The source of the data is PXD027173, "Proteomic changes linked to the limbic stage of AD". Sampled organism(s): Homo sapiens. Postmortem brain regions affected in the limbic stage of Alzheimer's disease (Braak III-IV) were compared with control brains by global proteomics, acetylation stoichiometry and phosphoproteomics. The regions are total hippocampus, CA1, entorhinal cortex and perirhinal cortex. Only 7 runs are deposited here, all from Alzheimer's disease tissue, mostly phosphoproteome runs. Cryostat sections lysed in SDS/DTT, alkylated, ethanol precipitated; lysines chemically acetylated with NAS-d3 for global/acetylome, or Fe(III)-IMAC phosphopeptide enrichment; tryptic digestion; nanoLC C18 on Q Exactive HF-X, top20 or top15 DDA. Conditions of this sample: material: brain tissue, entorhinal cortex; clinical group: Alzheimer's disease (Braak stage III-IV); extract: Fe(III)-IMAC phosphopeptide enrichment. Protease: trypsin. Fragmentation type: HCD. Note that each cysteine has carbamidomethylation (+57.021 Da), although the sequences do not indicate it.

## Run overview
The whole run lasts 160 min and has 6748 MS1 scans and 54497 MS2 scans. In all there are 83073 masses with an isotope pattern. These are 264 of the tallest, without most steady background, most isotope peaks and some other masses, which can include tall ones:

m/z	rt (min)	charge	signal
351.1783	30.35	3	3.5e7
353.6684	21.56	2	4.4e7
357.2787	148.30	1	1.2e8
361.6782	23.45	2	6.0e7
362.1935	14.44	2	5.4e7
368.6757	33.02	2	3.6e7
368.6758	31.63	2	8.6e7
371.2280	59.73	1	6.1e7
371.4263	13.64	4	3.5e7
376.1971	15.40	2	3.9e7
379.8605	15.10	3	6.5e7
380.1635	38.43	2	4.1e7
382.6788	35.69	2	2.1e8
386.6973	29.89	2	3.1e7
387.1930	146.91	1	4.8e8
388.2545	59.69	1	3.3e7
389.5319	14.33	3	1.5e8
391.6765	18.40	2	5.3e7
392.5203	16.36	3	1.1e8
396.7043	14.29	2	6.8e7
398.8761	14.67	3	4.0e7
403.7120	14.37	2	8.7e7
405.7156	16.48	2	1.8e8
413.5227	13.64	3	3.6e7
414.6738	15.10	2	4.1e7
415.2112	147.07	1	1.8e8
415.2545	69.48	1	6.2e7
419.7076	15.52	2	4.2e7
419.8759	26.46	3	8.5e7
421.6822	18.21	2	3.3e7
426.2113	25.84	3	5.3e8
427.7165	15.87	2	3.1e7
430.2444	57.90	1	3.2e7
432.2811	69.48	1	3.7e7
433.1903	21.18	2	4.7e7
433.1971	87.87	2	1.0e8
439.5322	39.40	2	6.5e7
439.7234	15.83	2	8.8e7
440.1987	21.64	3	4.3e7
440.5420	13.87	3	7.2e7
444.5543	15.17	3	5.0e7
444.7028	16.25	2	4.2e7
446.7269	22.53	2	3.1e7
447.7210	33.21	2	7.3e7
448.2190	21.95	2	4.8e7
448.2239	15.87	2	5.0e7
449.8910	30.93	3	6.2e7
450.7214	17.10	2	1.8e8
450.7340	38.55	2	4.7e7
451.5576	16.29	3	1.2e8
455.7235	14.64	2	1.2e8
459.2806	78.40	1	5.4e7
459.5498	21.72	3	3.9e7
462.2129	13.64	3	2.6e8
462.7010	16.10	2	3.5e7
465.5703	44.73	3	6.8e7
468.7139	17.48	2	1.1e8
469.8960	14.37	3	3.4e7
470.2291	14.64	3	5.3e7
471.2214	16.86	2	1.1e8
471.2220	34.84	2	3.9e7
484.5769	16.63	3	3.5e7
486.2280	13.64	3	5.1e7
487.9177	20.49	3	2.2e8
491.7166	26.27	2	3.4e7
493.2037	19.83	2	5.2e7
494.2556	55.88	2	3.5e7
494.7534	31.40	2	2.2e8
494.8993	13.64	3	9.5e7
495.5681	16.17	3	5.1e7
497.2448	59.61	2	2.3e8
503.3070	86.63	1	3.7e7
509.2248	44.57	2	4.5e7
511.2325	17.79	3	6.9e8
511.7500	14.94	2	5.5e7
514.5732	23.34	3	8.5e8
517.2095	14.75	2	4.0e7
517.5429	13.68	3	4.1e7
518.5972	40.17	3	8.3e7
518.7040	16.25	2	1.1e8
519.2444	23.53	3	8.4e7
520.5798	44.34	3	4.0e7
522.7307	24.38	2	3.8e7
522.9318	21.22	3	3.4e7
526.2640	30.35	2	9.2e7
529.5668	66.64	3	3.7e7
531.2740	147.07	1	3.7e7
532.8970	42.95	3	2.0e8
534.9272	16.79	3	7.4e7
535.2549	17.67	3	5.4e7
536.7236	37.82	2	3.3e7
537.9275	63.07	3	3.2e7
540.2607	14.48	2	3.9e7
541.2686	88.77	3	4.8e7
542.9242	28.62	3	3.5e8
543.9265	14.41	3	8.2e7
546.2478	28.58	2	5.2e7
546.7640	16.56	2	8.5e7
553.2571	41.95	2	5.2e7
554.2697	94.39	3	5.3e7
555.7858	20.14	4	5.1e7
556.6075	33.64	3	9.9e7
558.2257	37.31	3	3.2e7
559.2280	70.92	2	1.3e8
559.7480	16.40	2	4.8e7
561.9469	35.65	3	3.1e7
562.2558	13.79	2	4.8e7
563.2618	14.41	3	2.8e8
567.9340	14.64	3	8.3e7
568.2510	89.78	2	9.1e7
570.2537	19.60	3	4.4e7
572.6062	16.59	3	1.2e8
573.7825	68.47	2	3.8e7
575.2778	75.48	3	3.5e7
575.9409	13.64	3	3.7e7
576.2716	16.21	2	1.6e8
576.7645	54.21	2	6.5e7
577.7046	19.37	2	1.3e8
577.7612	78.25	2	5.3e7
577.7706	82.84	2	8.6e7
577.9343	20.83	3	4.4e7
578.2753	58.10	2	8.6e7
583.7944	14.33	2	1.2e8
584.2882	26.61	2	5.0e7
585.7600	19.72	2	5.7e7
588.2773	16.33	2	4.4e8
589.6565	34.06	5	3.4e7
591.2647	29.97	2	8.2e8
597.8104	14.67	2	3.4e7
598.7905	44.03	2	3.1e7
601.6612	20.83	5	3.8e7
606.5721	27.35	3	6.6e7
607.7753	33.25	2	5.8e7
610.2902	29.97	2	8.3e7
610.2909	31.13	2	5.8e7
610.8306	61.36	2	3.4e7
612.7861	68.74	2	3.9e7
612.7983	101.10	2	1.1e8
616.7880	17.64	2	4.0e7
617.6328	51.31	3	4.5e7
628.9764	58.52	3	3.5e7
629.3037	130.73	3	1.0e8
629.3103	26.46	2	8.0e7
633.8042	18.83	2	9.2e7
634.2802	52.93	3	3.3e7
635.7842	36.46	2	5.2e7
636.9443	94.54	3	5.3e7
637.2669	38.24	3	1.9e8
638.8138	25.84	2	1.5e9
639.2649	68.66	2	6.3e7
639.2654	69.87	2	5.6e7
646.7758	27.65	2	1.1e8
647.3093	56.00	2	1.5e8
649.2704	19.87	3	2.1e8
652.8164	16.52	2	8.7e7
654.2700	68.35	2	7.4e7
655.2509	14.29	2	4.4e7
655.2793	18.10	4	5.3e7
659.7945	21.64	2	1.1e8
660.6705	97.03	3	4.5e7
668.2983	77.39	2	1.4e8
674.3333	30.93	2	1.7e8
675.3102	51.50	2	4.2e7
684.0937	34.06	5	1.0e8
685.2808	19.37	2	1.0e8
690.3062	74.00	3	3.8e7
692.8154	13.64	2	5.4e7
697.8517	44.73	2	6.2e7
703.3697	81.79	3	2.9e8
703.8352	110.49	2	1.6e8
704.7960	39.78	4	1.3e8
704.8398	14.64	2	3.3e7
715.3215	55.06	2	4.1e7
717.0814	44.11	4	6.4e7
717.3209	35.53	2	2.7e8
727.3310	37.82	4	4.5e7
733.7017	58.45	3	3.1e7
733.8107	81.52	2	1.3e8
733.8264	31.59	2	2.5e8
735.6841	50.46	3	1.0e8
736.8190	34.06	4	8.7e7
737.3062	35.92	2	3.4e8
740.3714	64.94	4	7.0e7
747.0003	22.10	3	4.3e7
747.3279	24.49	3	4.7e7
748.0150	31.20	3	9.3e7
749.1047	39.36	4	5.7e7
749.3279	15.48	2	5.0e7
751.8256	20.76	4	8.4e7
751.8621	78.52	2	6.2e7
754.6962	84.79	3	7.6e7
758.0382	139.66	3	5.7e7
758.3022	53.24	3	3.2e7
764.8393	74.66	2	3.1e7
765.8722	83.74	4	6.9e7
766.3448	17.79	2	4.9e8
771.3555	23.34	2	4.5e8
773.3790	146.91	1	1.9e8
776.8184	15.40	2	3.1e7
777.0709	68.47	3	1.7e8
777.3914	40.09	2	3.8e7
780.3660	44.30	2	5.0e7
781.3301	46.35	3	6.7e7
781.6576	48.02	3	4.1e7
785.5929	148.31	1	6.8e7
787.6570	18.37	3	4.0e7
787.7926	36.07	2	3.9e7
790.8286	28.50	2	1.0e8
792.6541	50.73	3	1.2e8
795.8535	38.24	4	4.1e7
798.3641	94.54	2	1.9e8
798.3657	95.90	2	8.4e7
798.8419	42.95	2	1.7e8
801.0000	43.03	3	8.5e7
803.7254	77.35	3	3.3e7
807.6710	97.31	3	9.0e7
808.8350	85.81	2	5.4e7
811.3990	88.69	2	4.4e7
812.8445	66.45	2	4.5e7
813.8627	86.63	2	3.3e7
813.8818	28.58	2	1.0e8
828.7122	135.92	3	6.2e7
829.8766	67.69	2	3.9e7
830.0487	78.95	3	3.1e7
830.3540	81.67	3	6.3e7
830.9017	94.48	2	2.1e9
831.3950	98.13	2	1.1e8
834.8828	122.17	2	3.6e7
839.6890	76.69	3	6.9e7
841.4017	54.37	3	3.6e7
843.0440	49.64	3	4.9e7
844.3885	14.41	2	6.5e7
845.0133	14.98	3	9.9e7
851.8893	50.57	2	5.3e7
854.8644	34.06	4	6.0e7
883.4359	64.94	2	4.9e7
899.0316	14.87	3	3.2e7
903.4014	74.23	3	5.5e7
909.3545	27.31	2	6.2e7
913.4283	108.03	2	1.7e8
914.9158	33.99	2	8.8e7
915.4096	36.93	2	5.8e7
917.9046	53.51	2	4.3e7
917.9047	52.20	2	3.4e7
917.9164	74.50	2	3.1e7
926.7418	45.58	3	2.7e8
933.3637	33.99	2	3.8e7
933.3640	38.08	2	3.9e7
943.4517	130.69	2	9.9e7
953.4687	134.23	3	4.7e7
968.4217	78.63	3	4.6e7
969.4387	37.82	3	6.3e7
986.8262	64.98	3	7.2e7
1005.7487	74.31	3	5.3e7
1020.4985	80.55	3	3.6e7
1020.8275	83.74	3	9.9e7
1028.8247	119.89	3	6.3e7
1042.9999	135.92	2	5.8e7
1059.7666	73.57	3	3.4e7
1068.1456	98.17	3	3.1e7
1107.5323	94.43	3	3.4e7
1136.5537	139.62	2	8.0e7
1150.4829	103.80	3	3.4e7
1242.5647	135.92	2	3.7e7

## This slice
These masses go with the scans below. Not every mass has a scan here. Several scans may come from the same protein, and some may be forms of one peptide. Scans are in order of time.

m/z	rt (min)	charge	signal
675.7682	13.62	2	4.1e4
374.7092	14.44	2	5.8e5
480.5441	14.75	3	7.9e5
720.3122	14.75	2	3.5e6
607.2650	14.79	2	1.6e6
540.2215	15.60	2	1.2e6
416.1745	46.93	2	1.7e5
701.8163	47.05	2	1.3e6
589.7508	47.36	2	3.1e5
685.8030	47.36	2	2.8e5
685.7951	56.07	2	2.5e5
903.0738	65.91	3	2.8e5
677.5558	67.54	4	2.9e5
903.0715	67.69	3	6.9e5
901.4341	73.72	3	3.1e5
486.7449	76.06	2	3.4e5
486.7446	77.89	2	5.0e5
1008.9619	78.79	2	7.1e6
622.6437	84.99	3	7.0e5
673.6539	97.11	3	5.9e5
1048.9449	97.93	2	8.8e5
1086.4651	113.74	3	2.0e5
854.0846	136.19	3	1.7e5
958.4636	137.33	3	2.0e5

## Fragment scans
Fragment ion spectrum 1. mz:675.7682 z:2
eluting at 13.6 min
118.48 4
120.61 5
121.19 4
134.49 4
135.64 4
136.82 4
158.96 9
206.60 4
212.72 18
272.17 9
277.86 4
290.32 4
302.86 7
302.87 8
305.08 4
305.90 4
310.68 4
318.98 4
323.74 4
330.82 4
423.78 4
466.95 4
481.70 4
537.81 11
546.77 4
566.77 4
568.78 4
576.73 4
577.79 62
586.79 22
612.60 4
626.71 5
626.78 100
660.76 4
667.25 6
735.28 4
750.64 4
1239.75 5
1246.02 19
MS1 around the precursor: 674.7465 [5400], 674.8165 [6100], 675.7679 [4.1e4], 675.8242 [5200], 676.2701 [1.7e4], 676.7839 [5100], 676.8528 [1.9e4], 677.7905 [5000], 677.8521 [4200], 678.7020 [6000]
Plausible peptides: none found

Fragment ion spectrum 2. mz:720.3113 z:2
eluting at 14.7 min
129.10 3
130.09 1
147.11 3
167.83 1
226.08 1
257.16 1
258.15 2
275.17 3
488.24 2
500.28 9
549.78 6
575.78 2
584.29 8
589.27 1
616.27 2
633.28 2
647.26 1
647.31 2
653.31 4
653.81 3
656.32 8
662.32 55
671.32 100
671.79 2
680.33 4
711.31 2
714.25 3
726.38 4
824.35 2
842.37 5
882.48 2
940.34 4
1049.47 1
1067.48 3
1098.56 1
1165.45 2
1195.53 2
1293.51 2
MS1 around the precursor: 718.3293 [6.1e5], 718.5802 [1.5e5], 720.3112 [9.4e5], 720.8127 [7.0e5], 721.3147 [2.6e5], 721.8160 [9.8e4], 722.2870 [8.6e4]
Plausible peptides:
  SSS(ph)SERPEPQQK, near certain
Explained peaks:
671.32,parent-98^2
500.28,y4
584.29,y10-98^2
549.78,y9^2
842.37,b8-98
940.34,b8
726.38,y6
147.11,y1
275.17,y2
1067.48,b10-98
129.10,y1-18
714.25,b6
258.15,y2-17
711.31,parent-18^2
1165.45,b10
1195.53,b11-98
633.28,y10^2
1293.51,b11
616.27,b6-98
882.48,y7
1098.56,y9
130.09,y1-17
257.16,y2-18
647.26,b11^2

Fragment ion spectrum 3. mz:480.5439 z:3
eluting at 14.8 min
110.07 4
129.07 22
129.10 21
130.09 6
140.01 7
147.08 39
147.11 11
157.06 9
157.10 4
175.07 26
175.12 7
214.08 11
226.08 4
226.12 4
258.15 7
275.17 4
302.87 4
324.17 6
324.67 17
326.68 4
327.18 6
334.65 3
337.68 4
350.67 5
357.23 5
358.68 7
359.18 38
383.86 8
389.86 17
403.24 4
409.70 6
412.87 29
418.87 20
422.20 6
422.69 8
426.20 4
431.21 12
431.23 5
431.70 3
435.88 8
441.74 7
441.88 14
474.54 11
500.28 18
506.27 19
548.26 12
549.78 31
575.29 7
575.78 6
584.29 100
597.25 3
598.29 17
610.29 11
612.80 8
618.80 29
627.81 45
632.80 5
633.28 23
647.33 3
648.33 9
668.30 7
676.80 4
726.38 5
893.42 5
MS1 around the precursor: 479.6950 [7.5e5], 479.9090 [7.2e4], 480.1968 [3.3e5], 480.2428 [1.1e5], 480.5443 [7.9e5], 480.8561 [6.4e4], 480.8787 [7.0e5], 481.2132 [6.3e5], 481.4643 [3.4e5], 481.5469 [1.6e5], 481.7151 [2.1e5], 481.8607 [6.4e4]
The same neutral mass as scan 2, in a different charge state and at about the same time. Recurring here: that scan's y1, y2, y4, y6, y9^2 and y10^2.
Plausible peptides:
  SSS(ph)SERPEPQQK, very likely
  SSSS(ph)ERPEPQQK, long shot
The peaks do not settle the modification site.
Explained peaks for the first candidate:
584.29,y10-98^2
627.81,y11-98^2
147.08,a2
549.78,y9^2
175.07,b2
633.28,y10^2
129.10,y1-18
506.27,y8^2
500.28,y4
147.11,y1
474.54,parent-18^3
157.06,b2-18
441.74,y7^2
258.15,y2-17
130.09,y1-17
726.38,y6
226.12,PQ internal
275.17,y2
676.80,y11^2

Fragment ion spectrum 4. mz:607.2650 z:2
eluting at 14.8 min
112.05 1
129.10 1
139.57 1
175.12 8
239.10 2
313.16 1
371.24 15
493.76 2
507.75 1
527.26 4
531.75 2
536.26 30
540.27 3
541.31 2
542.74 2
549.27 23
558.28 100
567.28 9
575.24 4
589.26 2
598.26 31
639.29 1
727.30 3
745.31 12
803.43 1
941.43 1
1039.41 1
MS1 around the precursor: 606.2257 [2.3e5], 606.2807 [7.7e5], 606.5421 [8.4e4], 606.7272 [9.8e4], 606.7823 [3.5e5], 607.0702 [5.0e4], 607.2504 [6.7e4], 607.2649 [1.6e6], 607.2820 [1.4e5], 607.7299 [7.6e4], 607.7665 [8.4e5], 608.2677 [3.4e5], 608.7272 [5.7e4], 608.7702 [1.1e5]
Plausible peptides:
  ESSRDTS(ph)PVR, very likely
Explained peaks:
558.28,parent-98^2
598.26,parent-18^2
371.24,y3
745.31,b7-98
175.12,y1
575.24,b5
542.74,y9^2
541.31,y5-98
493.76,y9-98^2
941.43,b9-98
639.29,y5
1039.41,b9

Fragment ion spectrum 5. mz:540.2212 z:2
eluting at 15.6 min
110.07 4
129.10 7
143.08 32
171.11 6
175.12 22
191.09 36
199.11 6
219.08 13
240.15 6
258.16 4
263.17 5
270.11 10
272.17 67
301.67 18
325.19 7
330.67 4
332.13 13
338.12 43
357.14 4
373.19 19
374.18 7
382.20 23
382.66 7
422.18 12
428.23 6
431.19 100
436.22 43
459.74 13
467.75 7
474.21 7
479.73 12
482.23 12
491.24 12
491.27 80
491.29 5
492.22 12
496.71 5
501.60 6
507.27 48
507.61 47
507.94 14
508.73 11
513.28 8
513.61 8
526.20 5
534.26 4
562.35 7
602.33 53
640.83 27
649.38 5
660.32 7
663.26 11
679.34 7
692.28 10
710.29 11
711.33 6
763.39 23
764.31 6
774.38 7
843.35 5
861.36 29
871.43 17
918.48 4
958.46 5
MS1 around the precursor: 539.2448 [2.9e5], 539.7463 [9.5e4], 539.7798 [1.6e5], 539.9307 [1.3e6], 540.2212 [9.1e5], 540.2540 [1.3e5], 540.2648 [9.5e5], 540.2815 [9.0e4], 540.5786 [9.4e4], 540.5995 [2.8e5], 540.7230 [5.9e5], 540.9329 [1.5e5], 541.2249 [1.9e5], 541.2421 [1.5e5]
Plausible peptides:
  SMPTHSS(ph)PR, very likely
  SMPTHS(ph)SPR, long shot
The peaks do not settle the modification site.
Explained peaks for the first candidate:
431.19,y7^2
272.17,y2
191.09,a2
861.36,y7
382.20,y7-98^2
763.39,y7-98
175.12,y1
332.13,y5^2
219.08,b2
491.24,parent-98^2
422.18,y7-18^2
663.26,y5
710.29,b7-98
382.66,y6^2
428.23,y4-98
764.31,y6
526.20,y4
843.35,y7-18
496.71,y8^2
110.07,imm H

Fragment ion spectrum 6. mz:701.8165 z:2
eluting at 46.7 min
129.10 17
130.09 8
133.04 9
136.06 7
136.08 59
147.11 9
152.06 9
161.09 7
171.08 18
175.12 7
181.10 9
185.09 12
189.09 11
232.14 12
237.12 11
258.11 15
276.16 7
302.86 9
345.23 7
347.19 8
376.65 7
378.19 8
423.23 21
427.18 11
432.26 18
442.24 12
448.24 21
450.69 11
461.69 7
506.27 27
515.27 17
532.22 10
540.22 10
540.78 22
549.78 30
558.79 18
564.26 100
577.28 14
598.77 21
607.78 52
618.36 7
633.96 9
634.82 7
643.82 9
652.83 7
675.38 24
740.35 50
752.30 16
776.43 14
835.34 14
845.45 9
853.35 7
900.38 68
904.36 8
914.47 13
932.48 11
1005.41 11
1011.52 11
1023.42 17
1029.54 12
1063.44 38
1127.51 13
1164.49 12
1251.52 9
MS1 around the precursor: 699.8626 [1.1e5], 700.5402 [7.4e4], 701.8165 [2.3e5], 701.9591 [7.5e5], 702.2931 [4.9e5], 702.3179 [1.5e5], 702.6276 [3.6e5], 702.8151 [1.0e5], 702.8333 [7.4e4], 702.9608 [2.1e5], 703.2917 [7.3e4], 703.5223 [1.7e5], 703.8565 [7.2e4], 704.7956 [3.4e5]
Plausible peptides:
  TSSPSS(ph)TGSVSLGR, very likely
Explained peaks:
564.26,y11^2
607.78,y12^2
675.38,y7
598.77,y12-18^2
423.23,y9-98^2
558.79,y12-98^2
432.26,y4
171.08,b2-18
515.27,y11-98^2
258.11,b3-18
776.43,y8
1127.51,y11
1029.54,y11-98
232.14,y2
189.09,b2
932.48,y10-98
845.45,y9-98
652.83,parent-98^2
175.12,y1
345.23,y3
618.36,y6
161.09,a2

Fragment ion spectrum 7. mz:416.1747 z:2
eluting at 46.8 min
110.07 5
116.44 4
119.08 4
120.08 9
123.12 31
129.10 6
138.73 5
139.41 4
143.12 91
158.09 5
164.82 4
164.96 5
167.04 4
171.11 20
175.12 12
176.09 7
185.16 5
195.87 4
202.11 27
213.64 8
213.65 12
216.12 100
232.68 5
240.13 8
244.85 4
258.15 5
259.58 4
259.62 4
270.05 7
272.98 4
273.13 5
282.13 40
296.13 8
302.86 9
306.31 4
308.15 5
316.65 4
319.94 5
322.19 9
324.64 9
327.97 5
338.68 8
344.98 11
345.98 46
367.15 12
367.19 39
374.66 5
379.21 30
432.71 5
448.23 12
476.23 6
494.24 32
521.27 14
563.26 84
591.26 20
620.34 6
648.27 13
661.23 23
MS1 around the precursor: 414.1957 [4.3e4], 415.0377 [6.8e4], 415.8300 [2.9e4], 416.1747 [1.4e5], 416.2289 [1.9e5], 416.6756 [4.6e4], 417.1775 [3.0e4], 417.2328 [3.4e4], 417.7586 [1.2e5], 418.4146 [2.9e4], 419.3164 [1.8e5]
Plausible peptides:
  GLS(ph)DGFR, near certain
Explained peaks:
143.12,a2
563.26,y5-98
282.13,y5-98^2
367.19,parent-98^2
494.24,y4
379.21,y3
661.23,y5
171.11,b2
175.12,y1
120.08,imm F
322.19,y2
338.68,y6-98^2
240.13,b3-98
476.23,y4-18
158.09,y1-17

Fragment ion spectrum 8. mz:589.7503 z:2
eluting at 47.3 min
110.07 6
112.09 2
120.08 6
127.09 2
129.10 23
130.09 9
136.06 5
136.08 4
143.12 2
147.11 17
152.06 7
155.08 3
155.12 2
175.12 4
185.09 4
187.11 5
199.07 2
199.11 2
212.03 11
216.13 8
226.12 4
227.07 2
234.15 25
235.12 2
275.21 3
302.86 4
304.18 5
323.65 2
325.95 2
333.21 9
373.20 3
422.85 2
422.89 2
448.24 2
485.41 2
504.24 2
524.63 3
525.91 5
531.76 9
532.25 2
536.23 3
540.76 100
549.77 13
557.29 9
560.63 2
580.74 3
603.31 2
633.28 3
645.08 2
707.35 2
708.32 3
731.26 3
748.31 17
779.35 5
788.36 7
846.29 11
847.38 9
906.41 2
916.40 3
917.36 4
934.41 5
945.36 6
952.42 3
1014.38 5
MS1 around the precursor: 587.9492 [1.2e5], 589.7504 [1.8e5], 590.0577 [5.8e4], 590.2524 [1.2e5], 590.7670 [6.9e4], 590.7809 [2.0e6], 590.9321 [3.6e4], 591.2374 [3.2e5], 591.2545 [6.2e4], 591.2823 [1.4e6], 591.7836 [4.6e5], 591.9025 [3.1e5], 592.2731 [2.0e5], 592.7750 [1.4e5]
Plausible peptides:
  RFS(ph)MEDVSK, near certain
Explained peaks:
540.76,parent-98^2
234.15,y2
129.10,y1-18
147.11,y1
748.31,b6-98
846.29,b6
130.09,y1-17
333.21,y3
847.38,b7-98
216.13,y2-18
945.36,b7
120.08,imm F
934.41,b8-98
304.18,b2
1014.38,b8-18
187.11,VS internal
917.36,a7
373.20,b3-98
580.74,parent-18^2
708.32,y6
731.26,b5
633.28,b5-98
112.09,imm R-17
448.24,y4
504.24,b4-98

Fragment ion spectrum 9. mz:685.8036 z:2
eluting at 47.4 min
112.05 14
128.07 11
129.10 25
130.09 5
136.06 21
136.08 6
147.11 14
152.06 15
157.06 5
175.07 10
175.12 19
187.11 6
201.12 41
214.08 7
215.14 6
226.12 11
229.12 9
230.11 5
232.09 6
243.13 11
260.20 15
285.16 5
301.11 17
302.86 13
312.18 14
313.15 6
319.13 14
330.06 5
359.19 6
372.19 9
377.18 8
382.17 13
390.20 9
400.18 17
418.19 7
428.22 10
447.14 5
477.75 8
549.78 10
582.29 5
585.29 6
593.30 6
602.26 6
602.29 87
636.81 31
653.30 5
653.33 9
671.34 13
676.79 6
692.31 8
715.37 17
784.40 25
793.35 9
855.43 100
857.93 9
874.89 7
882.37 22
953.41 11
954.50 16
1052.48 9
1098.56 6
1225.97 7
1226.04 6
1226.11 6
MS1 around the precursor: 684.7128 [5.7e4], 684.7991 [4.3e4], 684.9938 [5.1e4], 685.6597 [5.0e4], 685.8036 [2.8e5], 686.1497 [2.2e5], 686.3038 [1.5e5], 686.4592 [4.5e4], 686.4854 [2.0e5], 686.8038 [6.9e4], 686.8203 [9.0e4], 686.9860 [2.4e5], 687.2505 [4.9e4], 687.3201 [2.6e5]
Plausible peptides:
  SSGSVAS(ph)LPQSDR, near certain
Explained peaks:
855.43,y8-98
602.29,y5
636.81,parent-98^2
784.40,y7-98
882.37,y7
175.12,y1
301.11,b4-18
715.37,y6
400.18,b5-18
954.50,y9-98
319.13,b4
671.34,b8-98
953.41,y8
226.12,PQ internal
175.07,b2
428.22,y8-98^2
549.78,y11-98^2
390.20,a5
1052.48,y9
477.75,y9-98^2
377.18,y3
214.08,b3-18
418.19,b5
676.79,parent-18^2
593.30,y12-98^2
1098.56,y11-98
187.11,SV internal
232.09,b3
313.15,PQS internal
157.06,b2-18

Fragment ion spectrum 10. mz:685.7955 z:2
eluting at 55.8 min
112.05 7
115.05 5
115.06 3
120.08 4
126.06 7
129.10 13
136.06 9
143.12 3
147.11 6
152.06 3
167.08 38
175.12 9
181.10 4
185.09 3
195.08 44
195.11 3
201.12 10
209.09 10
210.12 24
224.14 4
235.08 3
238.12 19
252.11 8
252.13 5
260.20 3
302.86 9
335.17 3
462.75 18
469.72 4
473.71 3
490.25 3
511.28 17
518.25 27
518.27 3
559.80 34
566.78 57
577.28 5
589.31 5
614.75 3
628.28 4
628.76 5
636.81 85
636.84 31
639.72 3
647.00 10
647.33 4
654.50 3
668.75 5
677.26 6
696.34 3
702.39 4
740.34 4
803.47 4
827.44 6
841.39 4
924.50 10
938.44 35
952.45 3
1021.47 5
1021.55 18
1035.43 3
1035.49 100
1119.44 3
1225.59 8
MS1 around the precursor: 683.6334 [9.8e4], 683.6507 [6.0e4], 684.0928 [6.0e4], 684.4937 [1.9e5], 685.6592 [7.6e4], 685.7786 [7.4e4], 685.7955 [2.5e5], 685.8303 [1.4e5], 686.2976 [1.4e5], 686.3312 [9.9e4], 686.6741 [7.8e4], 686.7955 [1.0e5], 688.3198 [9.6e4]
Plausible peptides:
  AS(ph)PPPTYSPSMR, near certain
Explained peaks:
1035.49,y9
636.81,parent-98^2
566.78,y10^2
167.08,SP-18 internal
938.44,y8
518.25,y9^2
238.12,b3-98
175.12,y1
577.28,y5
841.39,y7
469.72,y8^2
740.34,y6
490.25,y4
335.17,b4-98
195.11,PP internal
185.09,SP internal
696.34,b7-98

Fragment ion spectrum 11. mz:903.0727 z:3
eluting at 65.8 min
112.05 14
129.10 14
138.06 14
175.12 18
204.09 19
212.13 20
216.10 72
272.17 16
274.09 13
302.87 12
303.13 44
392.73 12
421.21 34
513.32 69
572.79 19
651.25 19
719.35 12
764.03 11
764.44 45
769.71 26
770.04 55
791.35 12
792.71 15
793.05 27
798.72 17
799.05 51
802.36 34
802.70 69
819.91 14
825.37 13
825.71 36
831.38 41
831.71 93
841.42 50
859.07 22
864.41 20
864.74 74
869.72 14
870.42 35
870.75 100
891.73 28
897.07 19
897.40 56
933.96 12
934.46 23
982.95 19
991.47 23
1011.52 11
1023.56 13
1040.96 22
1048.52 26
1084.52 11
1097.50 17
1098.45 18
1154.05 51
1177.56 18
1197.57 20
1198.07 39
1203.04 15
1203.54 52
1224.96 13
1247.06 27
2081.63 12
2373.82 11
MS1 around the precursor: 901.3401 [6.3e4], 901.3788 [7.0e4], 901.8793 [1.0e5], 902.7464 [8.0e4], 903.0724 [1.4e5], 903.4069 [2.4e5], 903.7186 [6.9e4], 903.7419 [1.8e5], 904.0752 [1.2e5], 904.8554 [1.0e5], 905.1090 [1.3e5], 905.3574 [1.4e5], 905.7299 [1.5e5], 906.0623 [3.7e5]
Plausible peptides:
  TNSPDLDTQSLS(ph)HSSGTDRDPLQR, toss-up
  TNSPDLDTQSLSHS(ph)SGTDRDPLQR, long shot
The peaks do not settle the modification site.
Explained peaks for the first candidate:
870.75,parent-98^3 13C
216.10,b2
802.70,y21^3 13C
513.32,y4
897.40,parent-17^3
1154.05,y21-98^2
303.13,b3
1198.07,y22-98^2 13C
870.42,parent-98^3
802.36,y21^3
934.46,y17-98^2 13C
991.47,y18-98^2
1197.57,y22-98^2
982.95,y17^2
897.07,parent-18^3
572.79,y10^2
175.12,y1
719.35,y13-98^2
933.96,y17-98^2
392.73,y6^2

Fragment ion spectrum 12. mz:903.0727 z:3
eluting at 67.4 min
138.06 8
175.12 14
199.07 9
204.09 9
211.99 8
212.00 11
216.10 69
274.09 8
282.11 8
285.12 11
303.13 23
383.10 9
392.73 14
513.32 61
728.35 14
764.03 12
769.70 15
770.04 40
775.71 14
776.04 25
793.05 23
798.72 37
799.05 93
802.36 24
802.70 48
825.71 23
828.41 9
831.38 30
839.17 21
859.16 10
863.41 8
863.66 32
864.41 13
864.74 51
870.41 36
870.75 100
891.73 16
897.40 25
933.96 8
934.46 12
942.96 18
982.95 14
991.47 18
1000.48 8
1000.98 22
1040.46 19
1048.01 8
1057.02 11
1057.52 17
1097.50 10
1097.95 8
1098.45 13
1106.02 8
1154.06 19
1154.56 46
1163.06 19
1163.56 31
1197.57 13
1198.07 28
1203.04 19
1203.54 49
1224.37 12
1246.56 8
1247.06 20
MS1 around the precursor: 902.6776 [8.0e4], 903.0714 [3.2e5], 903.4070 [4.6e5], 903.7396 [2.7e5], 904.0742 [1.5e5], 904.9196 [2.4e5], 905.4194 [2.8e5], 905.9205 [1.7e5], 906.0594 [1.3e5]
Plausible peptides:
  TNSPDLDT(ph)QSLSHSSGTDRDPLQR, very likely
  TNSPDLDTQS(ph)LSHSSGTDRDPLQR, long shot
The peaks do not settle the modification site.
Explained peaks for the first candidate:
870.75,parent-98^3 13C
216.10,b2
513.32,y4
1203.54,y21^2 13C
802.70,y21^3 13C
1154.56,y21-98^2 13C
870.41,parent-98^3
831.38,y22^3
1198.07,y22-98^2 13C
897.40,parent-17^3
802.36,y21^3
303.13,b3
1247.06,y22^2 13C
1040.46,y18^2
1203.04,y21^2
1154.06,y21-98^2
991.47,y18-98^2
392.73,y6^2
728.35,y13^2
175.12,y1
982.95,y17^2
1197.57,y22-98^2
1098.45,b20^2 13C
934.46,y17-98^2 13C
285.12,b3-18
199.07,b2-17
828.41,y15^2
1246.56,y22^2
1048.01,y19-98^2
933.96,y17-98^2
1097.95,b20^2

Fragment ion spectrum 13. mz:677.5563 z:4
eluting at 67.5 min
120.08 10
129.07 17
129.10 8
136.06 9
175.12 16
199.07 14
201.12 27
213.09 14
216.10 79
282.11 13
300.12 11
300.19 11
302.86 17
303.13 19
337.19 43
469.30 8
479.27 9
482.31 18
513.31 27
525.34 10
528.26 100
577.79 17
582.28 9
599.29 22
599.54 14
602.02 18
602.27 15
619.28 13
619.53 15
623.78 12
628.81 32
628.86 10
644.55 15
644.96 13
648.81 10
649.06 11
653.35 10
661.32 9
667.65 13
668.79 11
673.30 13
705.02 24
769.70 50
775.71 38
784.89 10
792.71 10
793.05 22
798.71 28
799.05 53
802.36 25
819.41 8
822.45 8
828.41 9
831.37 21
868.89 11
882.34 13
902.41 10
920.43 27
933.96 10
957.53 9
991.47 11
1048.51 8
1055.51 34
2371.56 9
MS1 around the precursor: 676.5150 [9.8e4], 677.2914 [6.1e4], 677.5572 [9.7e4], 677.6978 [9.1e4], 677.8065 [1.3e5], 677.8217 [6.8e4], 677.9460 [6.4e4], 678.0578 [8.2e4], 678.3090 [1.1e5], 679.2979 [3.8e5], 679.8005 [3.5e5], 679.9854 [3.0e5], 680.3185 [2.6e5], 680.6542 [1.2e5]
Plausible peptides:
  TNSPDLDTQS(ph)LSHSSGTDRDPLQR, toss-up
  TNSPDLDT(ph)QSLSHSSGTDRDPLQR, toss-up
The peaks do not settle the modification site.
Explained peaks for the first candidate:
216.10,b2
513.31,y4
802.36,y21^3
831.37,y22^3
303.13,b3
602.02,y21^4
175.12,y1
602.27,y21^4 13C
199.07,b2-17
282.11,SPD-18 internal
673.30,parent-17^4
623.78,y22^4
991.47,y18-98^2
300.12,SPD internal
933.96,y17-98^2
784.89,y14^2
819.41,y15-98^2

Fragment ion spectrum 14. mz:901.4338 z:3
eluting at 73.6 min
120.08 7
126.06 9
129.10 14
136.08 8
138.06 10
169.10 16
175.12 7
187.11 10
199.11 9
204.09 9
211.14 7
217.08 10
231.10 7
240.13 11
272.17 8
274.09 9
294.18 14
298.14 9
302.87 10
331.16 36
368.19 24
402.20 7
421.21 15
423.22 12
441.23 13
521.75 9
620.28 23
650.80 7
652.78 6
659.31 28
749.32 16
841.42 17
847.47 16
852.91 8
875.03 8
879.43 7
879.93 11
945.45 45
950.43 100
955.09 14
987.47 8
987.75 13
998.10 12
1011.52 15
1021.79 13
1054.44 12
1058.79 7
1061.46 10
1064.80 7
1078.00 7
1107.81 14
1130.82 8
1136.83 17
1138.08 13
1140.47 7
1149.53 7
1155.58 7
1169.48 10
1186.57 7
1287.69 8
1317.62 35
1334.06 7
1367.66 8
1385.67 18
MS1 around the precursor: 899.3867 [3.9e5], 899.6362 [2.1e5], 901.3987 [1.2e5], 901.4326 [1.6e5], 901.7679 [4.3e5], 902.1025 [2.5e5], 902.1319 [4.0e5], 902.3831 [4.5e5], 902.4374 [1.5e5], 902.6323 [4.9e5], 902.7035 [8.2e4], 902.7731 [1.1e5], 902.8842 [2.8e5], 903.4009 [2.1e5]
Plausible peptides: no reliable match

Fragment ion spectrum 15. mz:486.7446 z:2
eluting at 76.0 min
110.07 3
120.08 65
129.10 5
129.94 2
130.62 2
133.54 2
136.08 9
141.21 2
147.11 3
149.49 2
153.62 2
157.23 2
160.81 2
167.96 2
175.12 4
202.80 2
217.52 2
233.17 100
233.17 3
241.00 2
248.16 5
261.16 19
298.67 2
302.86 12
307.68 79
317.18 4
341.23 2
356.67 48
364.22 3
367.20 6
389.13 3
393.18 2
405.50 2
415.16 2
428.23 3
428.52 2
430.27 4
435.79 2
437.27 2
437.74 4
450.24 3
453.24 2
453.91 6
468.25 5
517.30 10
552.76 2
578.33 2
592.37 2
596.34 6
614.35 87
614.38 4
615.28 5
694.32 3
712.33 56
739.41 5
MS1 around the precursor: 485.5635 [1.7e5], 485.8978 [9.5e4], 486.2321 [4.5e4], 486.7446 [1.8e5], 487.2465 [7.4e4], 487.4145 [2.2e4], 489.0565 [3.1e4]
Plausible peptides:
  FLPSIS(ph)TK, very likely
Explained peaks:
233.17,a2
614.35,y6-98
307.68,y6-98^2
120.08,imm F
712.33,y6
356.67,y6^2
261.16,b2
517.30,y5-98
129.10,y1-18
615.28,y5
248.16,y2
430.27,y4-98
317.18,y3-98
694.32,y6-18
147.11,y1
364.22,y7-98^2
415.16,y3

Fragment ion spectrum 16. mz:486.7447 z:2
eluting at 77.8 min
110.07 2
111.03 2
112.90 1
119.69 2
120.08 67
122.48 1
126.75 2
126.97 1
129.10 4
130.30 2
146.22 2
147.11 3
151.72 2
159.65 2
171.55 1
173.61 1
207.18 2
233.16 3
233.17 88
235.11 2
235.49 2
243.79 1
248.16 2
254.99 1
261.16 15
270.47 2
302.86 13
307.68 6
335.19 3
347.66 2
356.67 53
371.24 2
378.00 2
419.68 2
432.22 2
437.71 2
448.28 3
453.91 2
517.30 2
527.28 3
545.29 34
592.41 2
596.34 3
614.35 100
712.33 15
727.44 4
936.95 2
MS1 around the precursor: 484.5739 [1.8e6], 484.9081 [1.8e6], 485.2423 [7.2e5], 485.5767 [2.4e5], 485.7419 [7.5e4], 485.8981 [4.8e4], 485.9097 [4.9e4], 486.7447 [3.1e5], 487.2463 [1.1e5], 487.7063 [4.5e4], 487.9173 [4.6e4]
Same precursor as scan 15, but 2 min later. A modification may sit on another residue here, which would move the fragments between the two sites. Recurring here: scan 15's b2, y1, y2, y6 and y6^2.
Plausible peptides:
  FLPS(ph)ISTK, near certain
Explained peaks:
614.35,y6-98
233.17,a2
120.08,imm F
356.67,y6^2
261.16,b2
712.33,y6
307.68,y6-98^2
129.10,y1-18
727.44,y7-98
147.11,y1
448.28,y4
335.19,y3
517.30,y5-98
347.66,y6-18^2
248.16,y2

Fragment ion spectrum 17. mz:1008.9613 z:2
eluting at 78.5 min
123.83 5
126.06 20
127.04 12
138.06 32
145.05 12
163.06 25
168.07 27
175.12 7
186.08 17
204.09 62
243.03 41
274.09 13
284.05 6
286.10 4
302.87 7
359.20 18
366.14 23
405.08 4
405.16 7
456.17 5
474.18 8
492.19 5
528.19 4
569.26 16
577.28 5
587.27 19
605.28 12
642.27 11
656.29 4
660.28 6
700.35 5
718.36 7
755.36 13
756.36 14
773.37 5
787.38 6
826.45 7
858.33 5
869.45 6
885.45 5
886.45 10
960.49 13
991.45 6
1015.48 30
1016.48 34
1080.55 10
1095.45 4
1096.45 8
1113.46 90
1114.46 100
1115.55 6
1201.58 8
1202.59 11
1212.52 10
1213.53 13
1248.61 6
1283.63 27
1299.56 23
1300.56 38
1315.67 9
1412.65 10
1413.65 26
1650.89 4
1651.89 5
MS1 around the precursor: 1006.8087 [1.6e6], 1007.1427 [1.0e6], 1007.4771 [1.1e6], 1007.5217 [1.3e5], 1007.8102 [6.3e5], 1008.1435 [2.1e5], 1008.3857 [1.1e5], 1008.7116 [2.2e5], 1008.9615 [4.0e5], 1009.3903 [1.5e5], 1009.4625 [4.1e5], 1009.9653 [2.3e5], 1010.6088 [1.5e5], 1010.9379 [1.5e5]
Plausible peptides:
  TSSESIISVPASSTSGS(ph)PSR, toss-up
  TSSESIISVPASSTS(ph)GSPSR, long shot
  TSSESIISVPASS(ph)TSGSPSR, long shot
The peaks do not settle the modification site.
Explained peaks for the first candidate:
1114.46,y11 13C
1113.46,y11
1016.48,y11-98 13C
1015.48,y11-98
1299.56,y13
587.27,b6-18
359.20,y3
1213.53,y12 13C
605.28,b6
1202.59,y13-98 13C
886.45,b9-18
1412.65,y14
1212.52,y12
474.18,b5-18
1201.58,y13-98
175.12,y1
718.36,b7
405.16,b4
787.38,b8-18
700.35,b7-18
492.19,b5
577.28,a6
858.33,y8
1095.45,y11-18

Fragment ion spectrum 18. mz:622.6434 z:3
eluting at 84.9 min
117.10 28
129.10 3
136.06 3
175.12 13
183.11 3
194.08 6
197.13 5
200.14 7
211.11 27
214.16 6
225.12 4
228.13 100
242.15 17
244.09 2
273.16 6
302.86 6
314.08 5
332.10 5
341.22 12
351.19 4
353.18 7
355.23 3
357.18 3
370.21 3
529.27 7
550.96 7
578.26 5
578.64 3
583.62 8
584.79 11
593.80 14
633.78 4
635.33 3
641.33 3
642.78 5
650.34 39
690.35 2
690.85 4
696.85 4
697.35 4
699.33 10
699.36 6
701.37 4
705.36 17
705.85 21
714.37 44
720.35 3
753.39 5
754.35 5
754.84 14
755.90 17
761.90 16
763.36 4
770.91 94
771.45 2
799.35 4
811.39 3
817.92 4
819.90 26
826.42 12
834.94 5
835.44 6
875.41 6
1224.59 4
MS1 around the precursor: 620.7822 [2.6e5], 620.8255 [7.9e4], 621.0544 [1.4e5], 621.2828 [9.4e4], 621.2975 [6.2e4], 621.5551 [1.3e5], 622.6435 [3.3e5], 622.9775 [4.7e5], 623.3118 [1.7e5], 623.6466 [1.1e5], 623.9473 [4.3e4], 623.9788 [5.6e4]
Plausible peptides:
  VQIQLENLESS(ph)VRDR, toss-up
  VQIQLENLES(ph)SVRDR, toss-up
The peaks do not settle the modification site.
Explained peaks for the first candidate:
228.13,b2
770.91,y13-98^2
714.37,y12-98^2
650.34,y11-98^2
211.11,b2-17
819.90,y13^2
242.15,QI internal
754.84,y12-17^2
593.80,y10-98^2
175.12,y1
341.22,b3
699.33,y11^2
200.14,a2
529.27,y9-98^2
214.16,QI-28 internal
835.44,y14-98^2 13C
875.41,y14-17^2
273.16,y4^2
642.78,y10^2
834.94,y14-98^2
754.35,y12-18^2
578.26,y9^2
763.36,y12^2
799.35,y6
701.37,y6-98
633.78,y10-18^2
351.19,y6-98^2
370.21,QIQ internal
355.23,IQL internal
357.18,LEN internal
811.39,y13-17^2
244.09,EN internal

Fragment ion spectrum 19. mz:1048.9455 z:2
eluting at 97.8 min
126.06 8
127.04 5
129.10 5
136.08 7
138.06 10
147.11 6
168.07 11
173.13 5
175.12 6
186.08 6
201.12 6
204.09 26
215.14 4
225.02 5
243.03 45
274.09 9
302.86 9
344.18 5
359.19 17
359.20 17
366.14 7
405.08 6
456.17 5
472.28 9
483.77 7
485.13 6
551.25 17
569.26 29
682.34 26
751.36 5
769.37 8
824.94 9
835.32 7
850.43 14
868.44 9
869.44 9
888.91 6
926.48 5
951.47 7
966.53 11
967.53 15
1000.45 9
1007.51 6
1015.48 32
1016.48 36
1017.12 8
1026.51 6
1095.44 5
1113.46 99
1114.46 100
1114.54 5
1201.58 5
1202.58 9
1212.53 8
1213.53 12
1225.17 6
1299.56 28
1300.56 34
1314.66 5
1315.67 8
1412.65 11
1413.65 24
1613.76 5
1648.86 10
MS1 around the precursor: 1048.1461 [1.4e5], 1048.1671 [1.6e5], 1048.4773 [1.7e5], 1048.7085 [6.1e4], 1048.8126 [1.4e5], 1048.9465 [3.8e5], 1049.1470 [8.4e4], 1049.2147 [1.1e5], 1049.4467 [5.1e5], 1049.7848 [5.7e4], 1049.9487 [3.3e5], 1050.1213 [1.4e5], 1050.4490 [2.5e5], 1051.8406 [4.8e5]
Plausible peptides:
  T(ph)SSESIISVPASSTSGS(ph)PSR, long shot
  TS(ph)SESIISVPASSTSGS(ph)PSR, long shot
  TSS(ph)ESIISVPASSTSGS(ph)PSR, long shot
The peaks do not settle the modification site.
Explained peaks for the first candidate:
1114.46,y11 13C
1113.46,y11
1016.48,y11-98 13C
1300.56,y13 13C
1015.48,y11-98
1299.56,y13
359.20,y3
1412.65,y14
1212.53,y12
1315.67,y14-98 13C
485.13,b4
175.12,y1
1314.66,y14-98
1201.58,y13-98
1095.44,y11-18

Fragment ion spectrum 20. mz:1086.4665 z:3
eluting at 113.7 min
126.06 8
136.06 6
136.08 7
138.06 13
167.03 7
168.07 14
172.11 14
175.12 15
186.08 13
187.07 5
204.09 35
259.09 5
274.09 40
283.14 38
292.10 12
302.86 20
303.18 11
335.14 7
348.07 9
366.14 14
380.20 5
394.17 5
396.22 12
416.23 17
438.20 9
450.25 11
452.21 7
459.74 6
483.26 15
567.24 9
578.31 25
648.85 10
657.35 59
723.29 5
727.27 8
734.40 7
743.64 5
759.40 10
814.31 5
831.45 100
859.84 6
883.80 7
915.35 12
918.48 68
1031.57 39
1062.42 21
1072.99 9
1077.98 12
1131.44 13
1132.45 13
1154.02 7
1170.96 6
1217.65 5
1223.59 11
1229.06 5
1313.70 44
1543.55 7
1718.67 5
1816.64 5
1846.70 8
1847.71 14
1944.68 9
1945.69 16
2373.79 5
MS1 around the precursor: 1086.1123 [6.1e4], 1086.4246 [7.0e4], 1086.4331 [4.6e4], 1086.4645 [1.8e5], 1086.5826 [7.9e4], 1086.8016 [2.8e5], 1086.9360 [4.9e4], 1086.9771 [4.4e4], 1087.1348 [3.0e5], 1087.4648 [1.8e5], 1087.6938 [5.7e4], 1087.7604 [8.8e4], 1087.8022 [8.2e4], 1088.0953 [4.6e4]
Plausible peptides:
  DPPQECSTFS(ph)PTDSGEEPGQLSPGVQFQR, likely
  DPPQECSTFSPTDS(ph)GEEPGQLSPGVQFQR, long shot
  DPPQECSTFSPT(ph)DSGEEPGQLSPGVQFQR, long shot
The peaks do not settle the modification site.
Explained peaks for the first candidate:
831.45,y7
918.48,y8
657.35,y12^2
1313.70,y12
1031.57,y9
283.14,PGQ internal
578.31,y4
1062.42,b9
416.23,y7^2
1945.69,b17 13C
483.26,PGQLS internal
175.12,y1
1847.71,b17-98 13C
1132.45,b10-98 13C
1131.44,b10-98
915.35,b8
396.22,PGQL internal
303.18,y2
450.25,y3
648.85,y12-17^2
1944.68,b17
438.20,b4
567.24,b5
727.27,b6
1846.70,b17-98
452.21,PPQE internal
734.40,y6
459.74,y8^2
187.07,GE internal
259.09,EE internal
814.31,b7

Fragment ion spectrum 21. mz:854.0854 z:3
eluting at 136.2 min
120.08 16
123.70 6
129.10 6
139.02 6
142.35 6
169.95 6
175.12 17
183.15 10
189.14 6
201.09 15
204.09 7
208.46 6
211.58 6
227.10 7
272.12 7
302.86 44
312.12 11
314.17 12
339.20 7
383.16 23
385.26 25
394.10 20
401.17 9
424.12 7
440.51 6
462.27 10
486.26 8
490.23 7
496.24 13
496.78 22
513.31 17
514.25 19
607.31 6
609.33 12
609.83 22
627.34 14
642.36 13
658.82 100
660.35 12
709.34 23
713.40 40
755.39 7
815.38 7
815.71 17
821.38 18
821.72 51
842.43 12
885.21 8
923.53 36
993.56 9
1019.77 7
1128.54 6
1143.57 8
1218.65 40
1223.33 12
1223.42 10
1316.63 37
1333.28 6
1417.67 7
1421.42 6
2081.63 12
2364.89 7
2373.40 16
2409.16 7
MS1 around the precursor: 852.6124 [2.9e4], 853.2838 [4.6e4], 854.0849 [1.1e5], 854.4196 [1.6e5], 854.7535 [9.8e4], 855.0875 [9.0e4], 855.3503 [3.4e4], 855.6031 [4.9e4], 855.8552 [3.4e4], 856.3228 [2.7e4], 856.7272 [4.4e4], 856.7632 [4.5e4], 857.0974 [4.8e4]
Plausible peptides:
  EAEALLQSMGLTPES(ph)PIAEQPLR, near certain
Explained peaks:
658.82,y11^2
713.40,y6
1218.65,y11-98
1316.63,y11
923.53,y8
385.26,y3
709.34,y12^2
383.16,b4-18
496.78,y9-98^2
609.83,y11-98^2
394.10,PES(ph) internal
514.25,b5
175.12,y1
513.31,y4
201.09,b2
627.34,b6
642.36,y5
496.24,b5-18
842.43,b8
609.33,b6-18
660.35,y12-98^2
314.17,EAL internal
312.12,b3-18
462.27,y8^2
401.17,b4
1143.57,b11
486.26,a5
755.39,b7
272.12,AEA internal
227.10,PE internal
339.20,QPL internal
1417.67,y12

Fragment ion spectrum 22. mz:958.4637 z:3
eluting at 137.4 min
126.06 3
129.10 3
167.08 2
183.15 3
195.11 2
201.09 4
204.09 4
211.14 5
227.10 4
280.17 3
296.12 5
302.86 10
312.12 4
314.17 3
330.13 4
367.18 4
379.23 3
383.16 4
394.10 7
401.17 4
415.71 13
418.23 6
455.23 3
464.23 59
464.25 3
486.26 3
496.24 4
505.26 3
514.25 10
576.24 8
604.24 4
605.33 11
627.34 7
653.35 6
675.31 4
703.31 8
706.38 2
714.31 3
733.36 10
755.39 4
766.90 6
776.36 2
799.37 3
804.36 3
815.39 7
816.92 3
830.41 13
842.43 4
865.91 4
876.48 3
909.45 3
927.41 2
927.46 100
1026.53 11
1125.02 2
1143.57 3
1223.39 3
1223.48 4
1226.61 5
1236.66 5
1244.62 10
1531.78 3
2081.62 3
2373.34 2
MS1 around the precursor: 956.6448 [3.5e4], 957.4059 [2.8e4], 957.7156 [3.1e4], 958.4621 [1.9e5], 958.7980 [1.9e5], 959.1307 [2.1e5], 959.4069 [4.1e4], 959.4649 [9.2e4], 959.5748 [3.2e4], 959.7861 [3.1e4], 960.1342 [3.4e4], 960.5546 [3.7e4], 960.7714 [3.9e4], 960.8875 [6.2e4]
Plausible peptides:
  EAEALLQSMGLTPES(ph)PIVPPPMSPSSK, near certain
Explained peaks:
927.46,y9
464.23,y9^2
415.71,y8^2
830.41,y8
1026.53,y10
514.25,b5
1244.62,b12
733.36,y7
703.31,PES(ph)PIV internal
627.34,b6
815.39,y15^2
394.10,PES(ph) internal
418.23,y4
653.35,y13-98^2
211.14,PI internal
1236.66,y12
1226.61,b12-18
755.39,b7
496.24,b5-18
604.24,PES(ph)PI internal
401.17,b4
312.12,b3-18
201.09,b2
330.13,b3
383.16,b4-18
842.43,b8
367.18,y7^2
227.10,PE internal
865.91,y16^2
486.26,a5
505.26,y5
1143.57,b11
129.10,y1-18
816.92,y16-98^2
183.15,PI-28 internal
314.17,EAL internal
909.45,y9-18
1531.78,y15-98
455.23,y9-18^2
195.11,PP internal

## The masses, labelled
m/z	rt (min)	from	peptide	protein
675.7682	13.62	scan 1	unlabelled	-
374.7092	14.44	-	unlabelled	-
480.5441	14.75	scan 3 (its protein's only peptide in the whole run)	SSS(ph)SERPEPQQK (site uncertain)	SRPK2 (rests on one peptide)
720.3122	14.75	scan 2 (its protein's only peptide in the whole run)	SSS(ph)SERPEPQQK	SRPK2 (rests on one peptide)
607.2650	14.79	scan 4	ESSRDTS(ph)PVR	CLASP2
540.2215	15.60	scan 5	SMPTHSS(ph)PR (site uncertain)	CLASP2
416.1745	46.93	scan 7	GLS(ph)DGFR	PDYN
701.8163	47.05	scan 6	TSSPSS(ph)TGSVSLGR	ABLIM2
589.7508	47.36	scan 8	RFS(ph)MEDVSK	CDK18
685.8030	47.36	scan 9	SSGSVAS(ph)LPQSDR	CLASP2
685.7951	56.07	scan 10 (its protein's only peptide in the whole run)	AS(ph)PPPTYSPSMR	TTYH2 (rests on one peptide)
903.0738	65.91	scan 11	TNSPDLDTQSLS(ph)HSSGTDRDPLQR (uncertain)	ABLIM2, if the peptide is right
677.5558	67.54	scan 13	TNSPDLDTQS(ph)LSHSSGTDRDPLQR (site uncertain)	ABLIM2
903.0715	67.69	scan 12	TNSPDLDT(ph)QSLSHSSGTDRDPLQR (site uncertain)	ABLIM2
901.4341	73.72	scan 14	unlabelled	-
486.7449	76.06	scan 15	FLPSIS(ph)TK	PDYN
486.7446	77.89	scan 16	FLPS(ph)ISTK	PDYN
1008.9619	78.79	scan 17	TSSESIISVPASSTSGS(ph)PSR (site uncertain)	ABLIM2
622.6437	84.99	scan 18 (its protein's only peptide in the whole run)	VQIQLENLESS(ph)VRDR (site uncertain)	PLXNB1 (rests on one peptide)
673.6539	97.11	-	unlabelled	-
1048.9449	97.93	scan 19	T(ph)SSESIISVPASSTSGS(ph)PSR (only a guess)	ABLIM2, if the peptide is right
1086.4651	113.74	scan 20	DPPQECSTFS(ph)PTDSGEEPGQLSPGVQFQR (site uncertain)	CDK18
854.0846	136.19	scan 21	EAEALLQSMGLTPES(ph)PIAEQPLR	a variant or close relative of DYNC1I2
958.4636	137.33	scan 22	EAEALLQSMGLTPES(ph)PIVPPPMSPSSK	DYNC1I2

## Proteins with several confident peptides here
- Scans 4, 5 and 9: 3 peptides of CLIP-associating protein 2 (CLASP2, O75122). These scans cover residues 310-322, 535-544 and 1007-1015 of its 1294 residues.
- Scans 6, 12, 13 and 17: 3 peptides of Actin-binding LIM protein 2 (ABLIM2, Q6H8Q1). These scans cover residues 278-297, 362-375 and 474-497 of its 611 residues. Scans 11 and 19 may belong here too.
- Scans 7, 15 and 16: 2 peptides of Proenkephalin-B (PDYN, P01213). These scans cover residues 111-118 and 132-138 of its 254 residues.
- Scans 8 and 20: 2 peptides of Cyclin-dependent kinase 18 (CDK18, Q07002). These scans cover residues 53-81 and 87-95 of its 474 residues.
- Scans 21 and 22: 2 peptides of Isoform 2B of Cytoplasmic dynein 1 intermediate chain 2 (DYNC1I2, Q13409-2) or of its close relatives.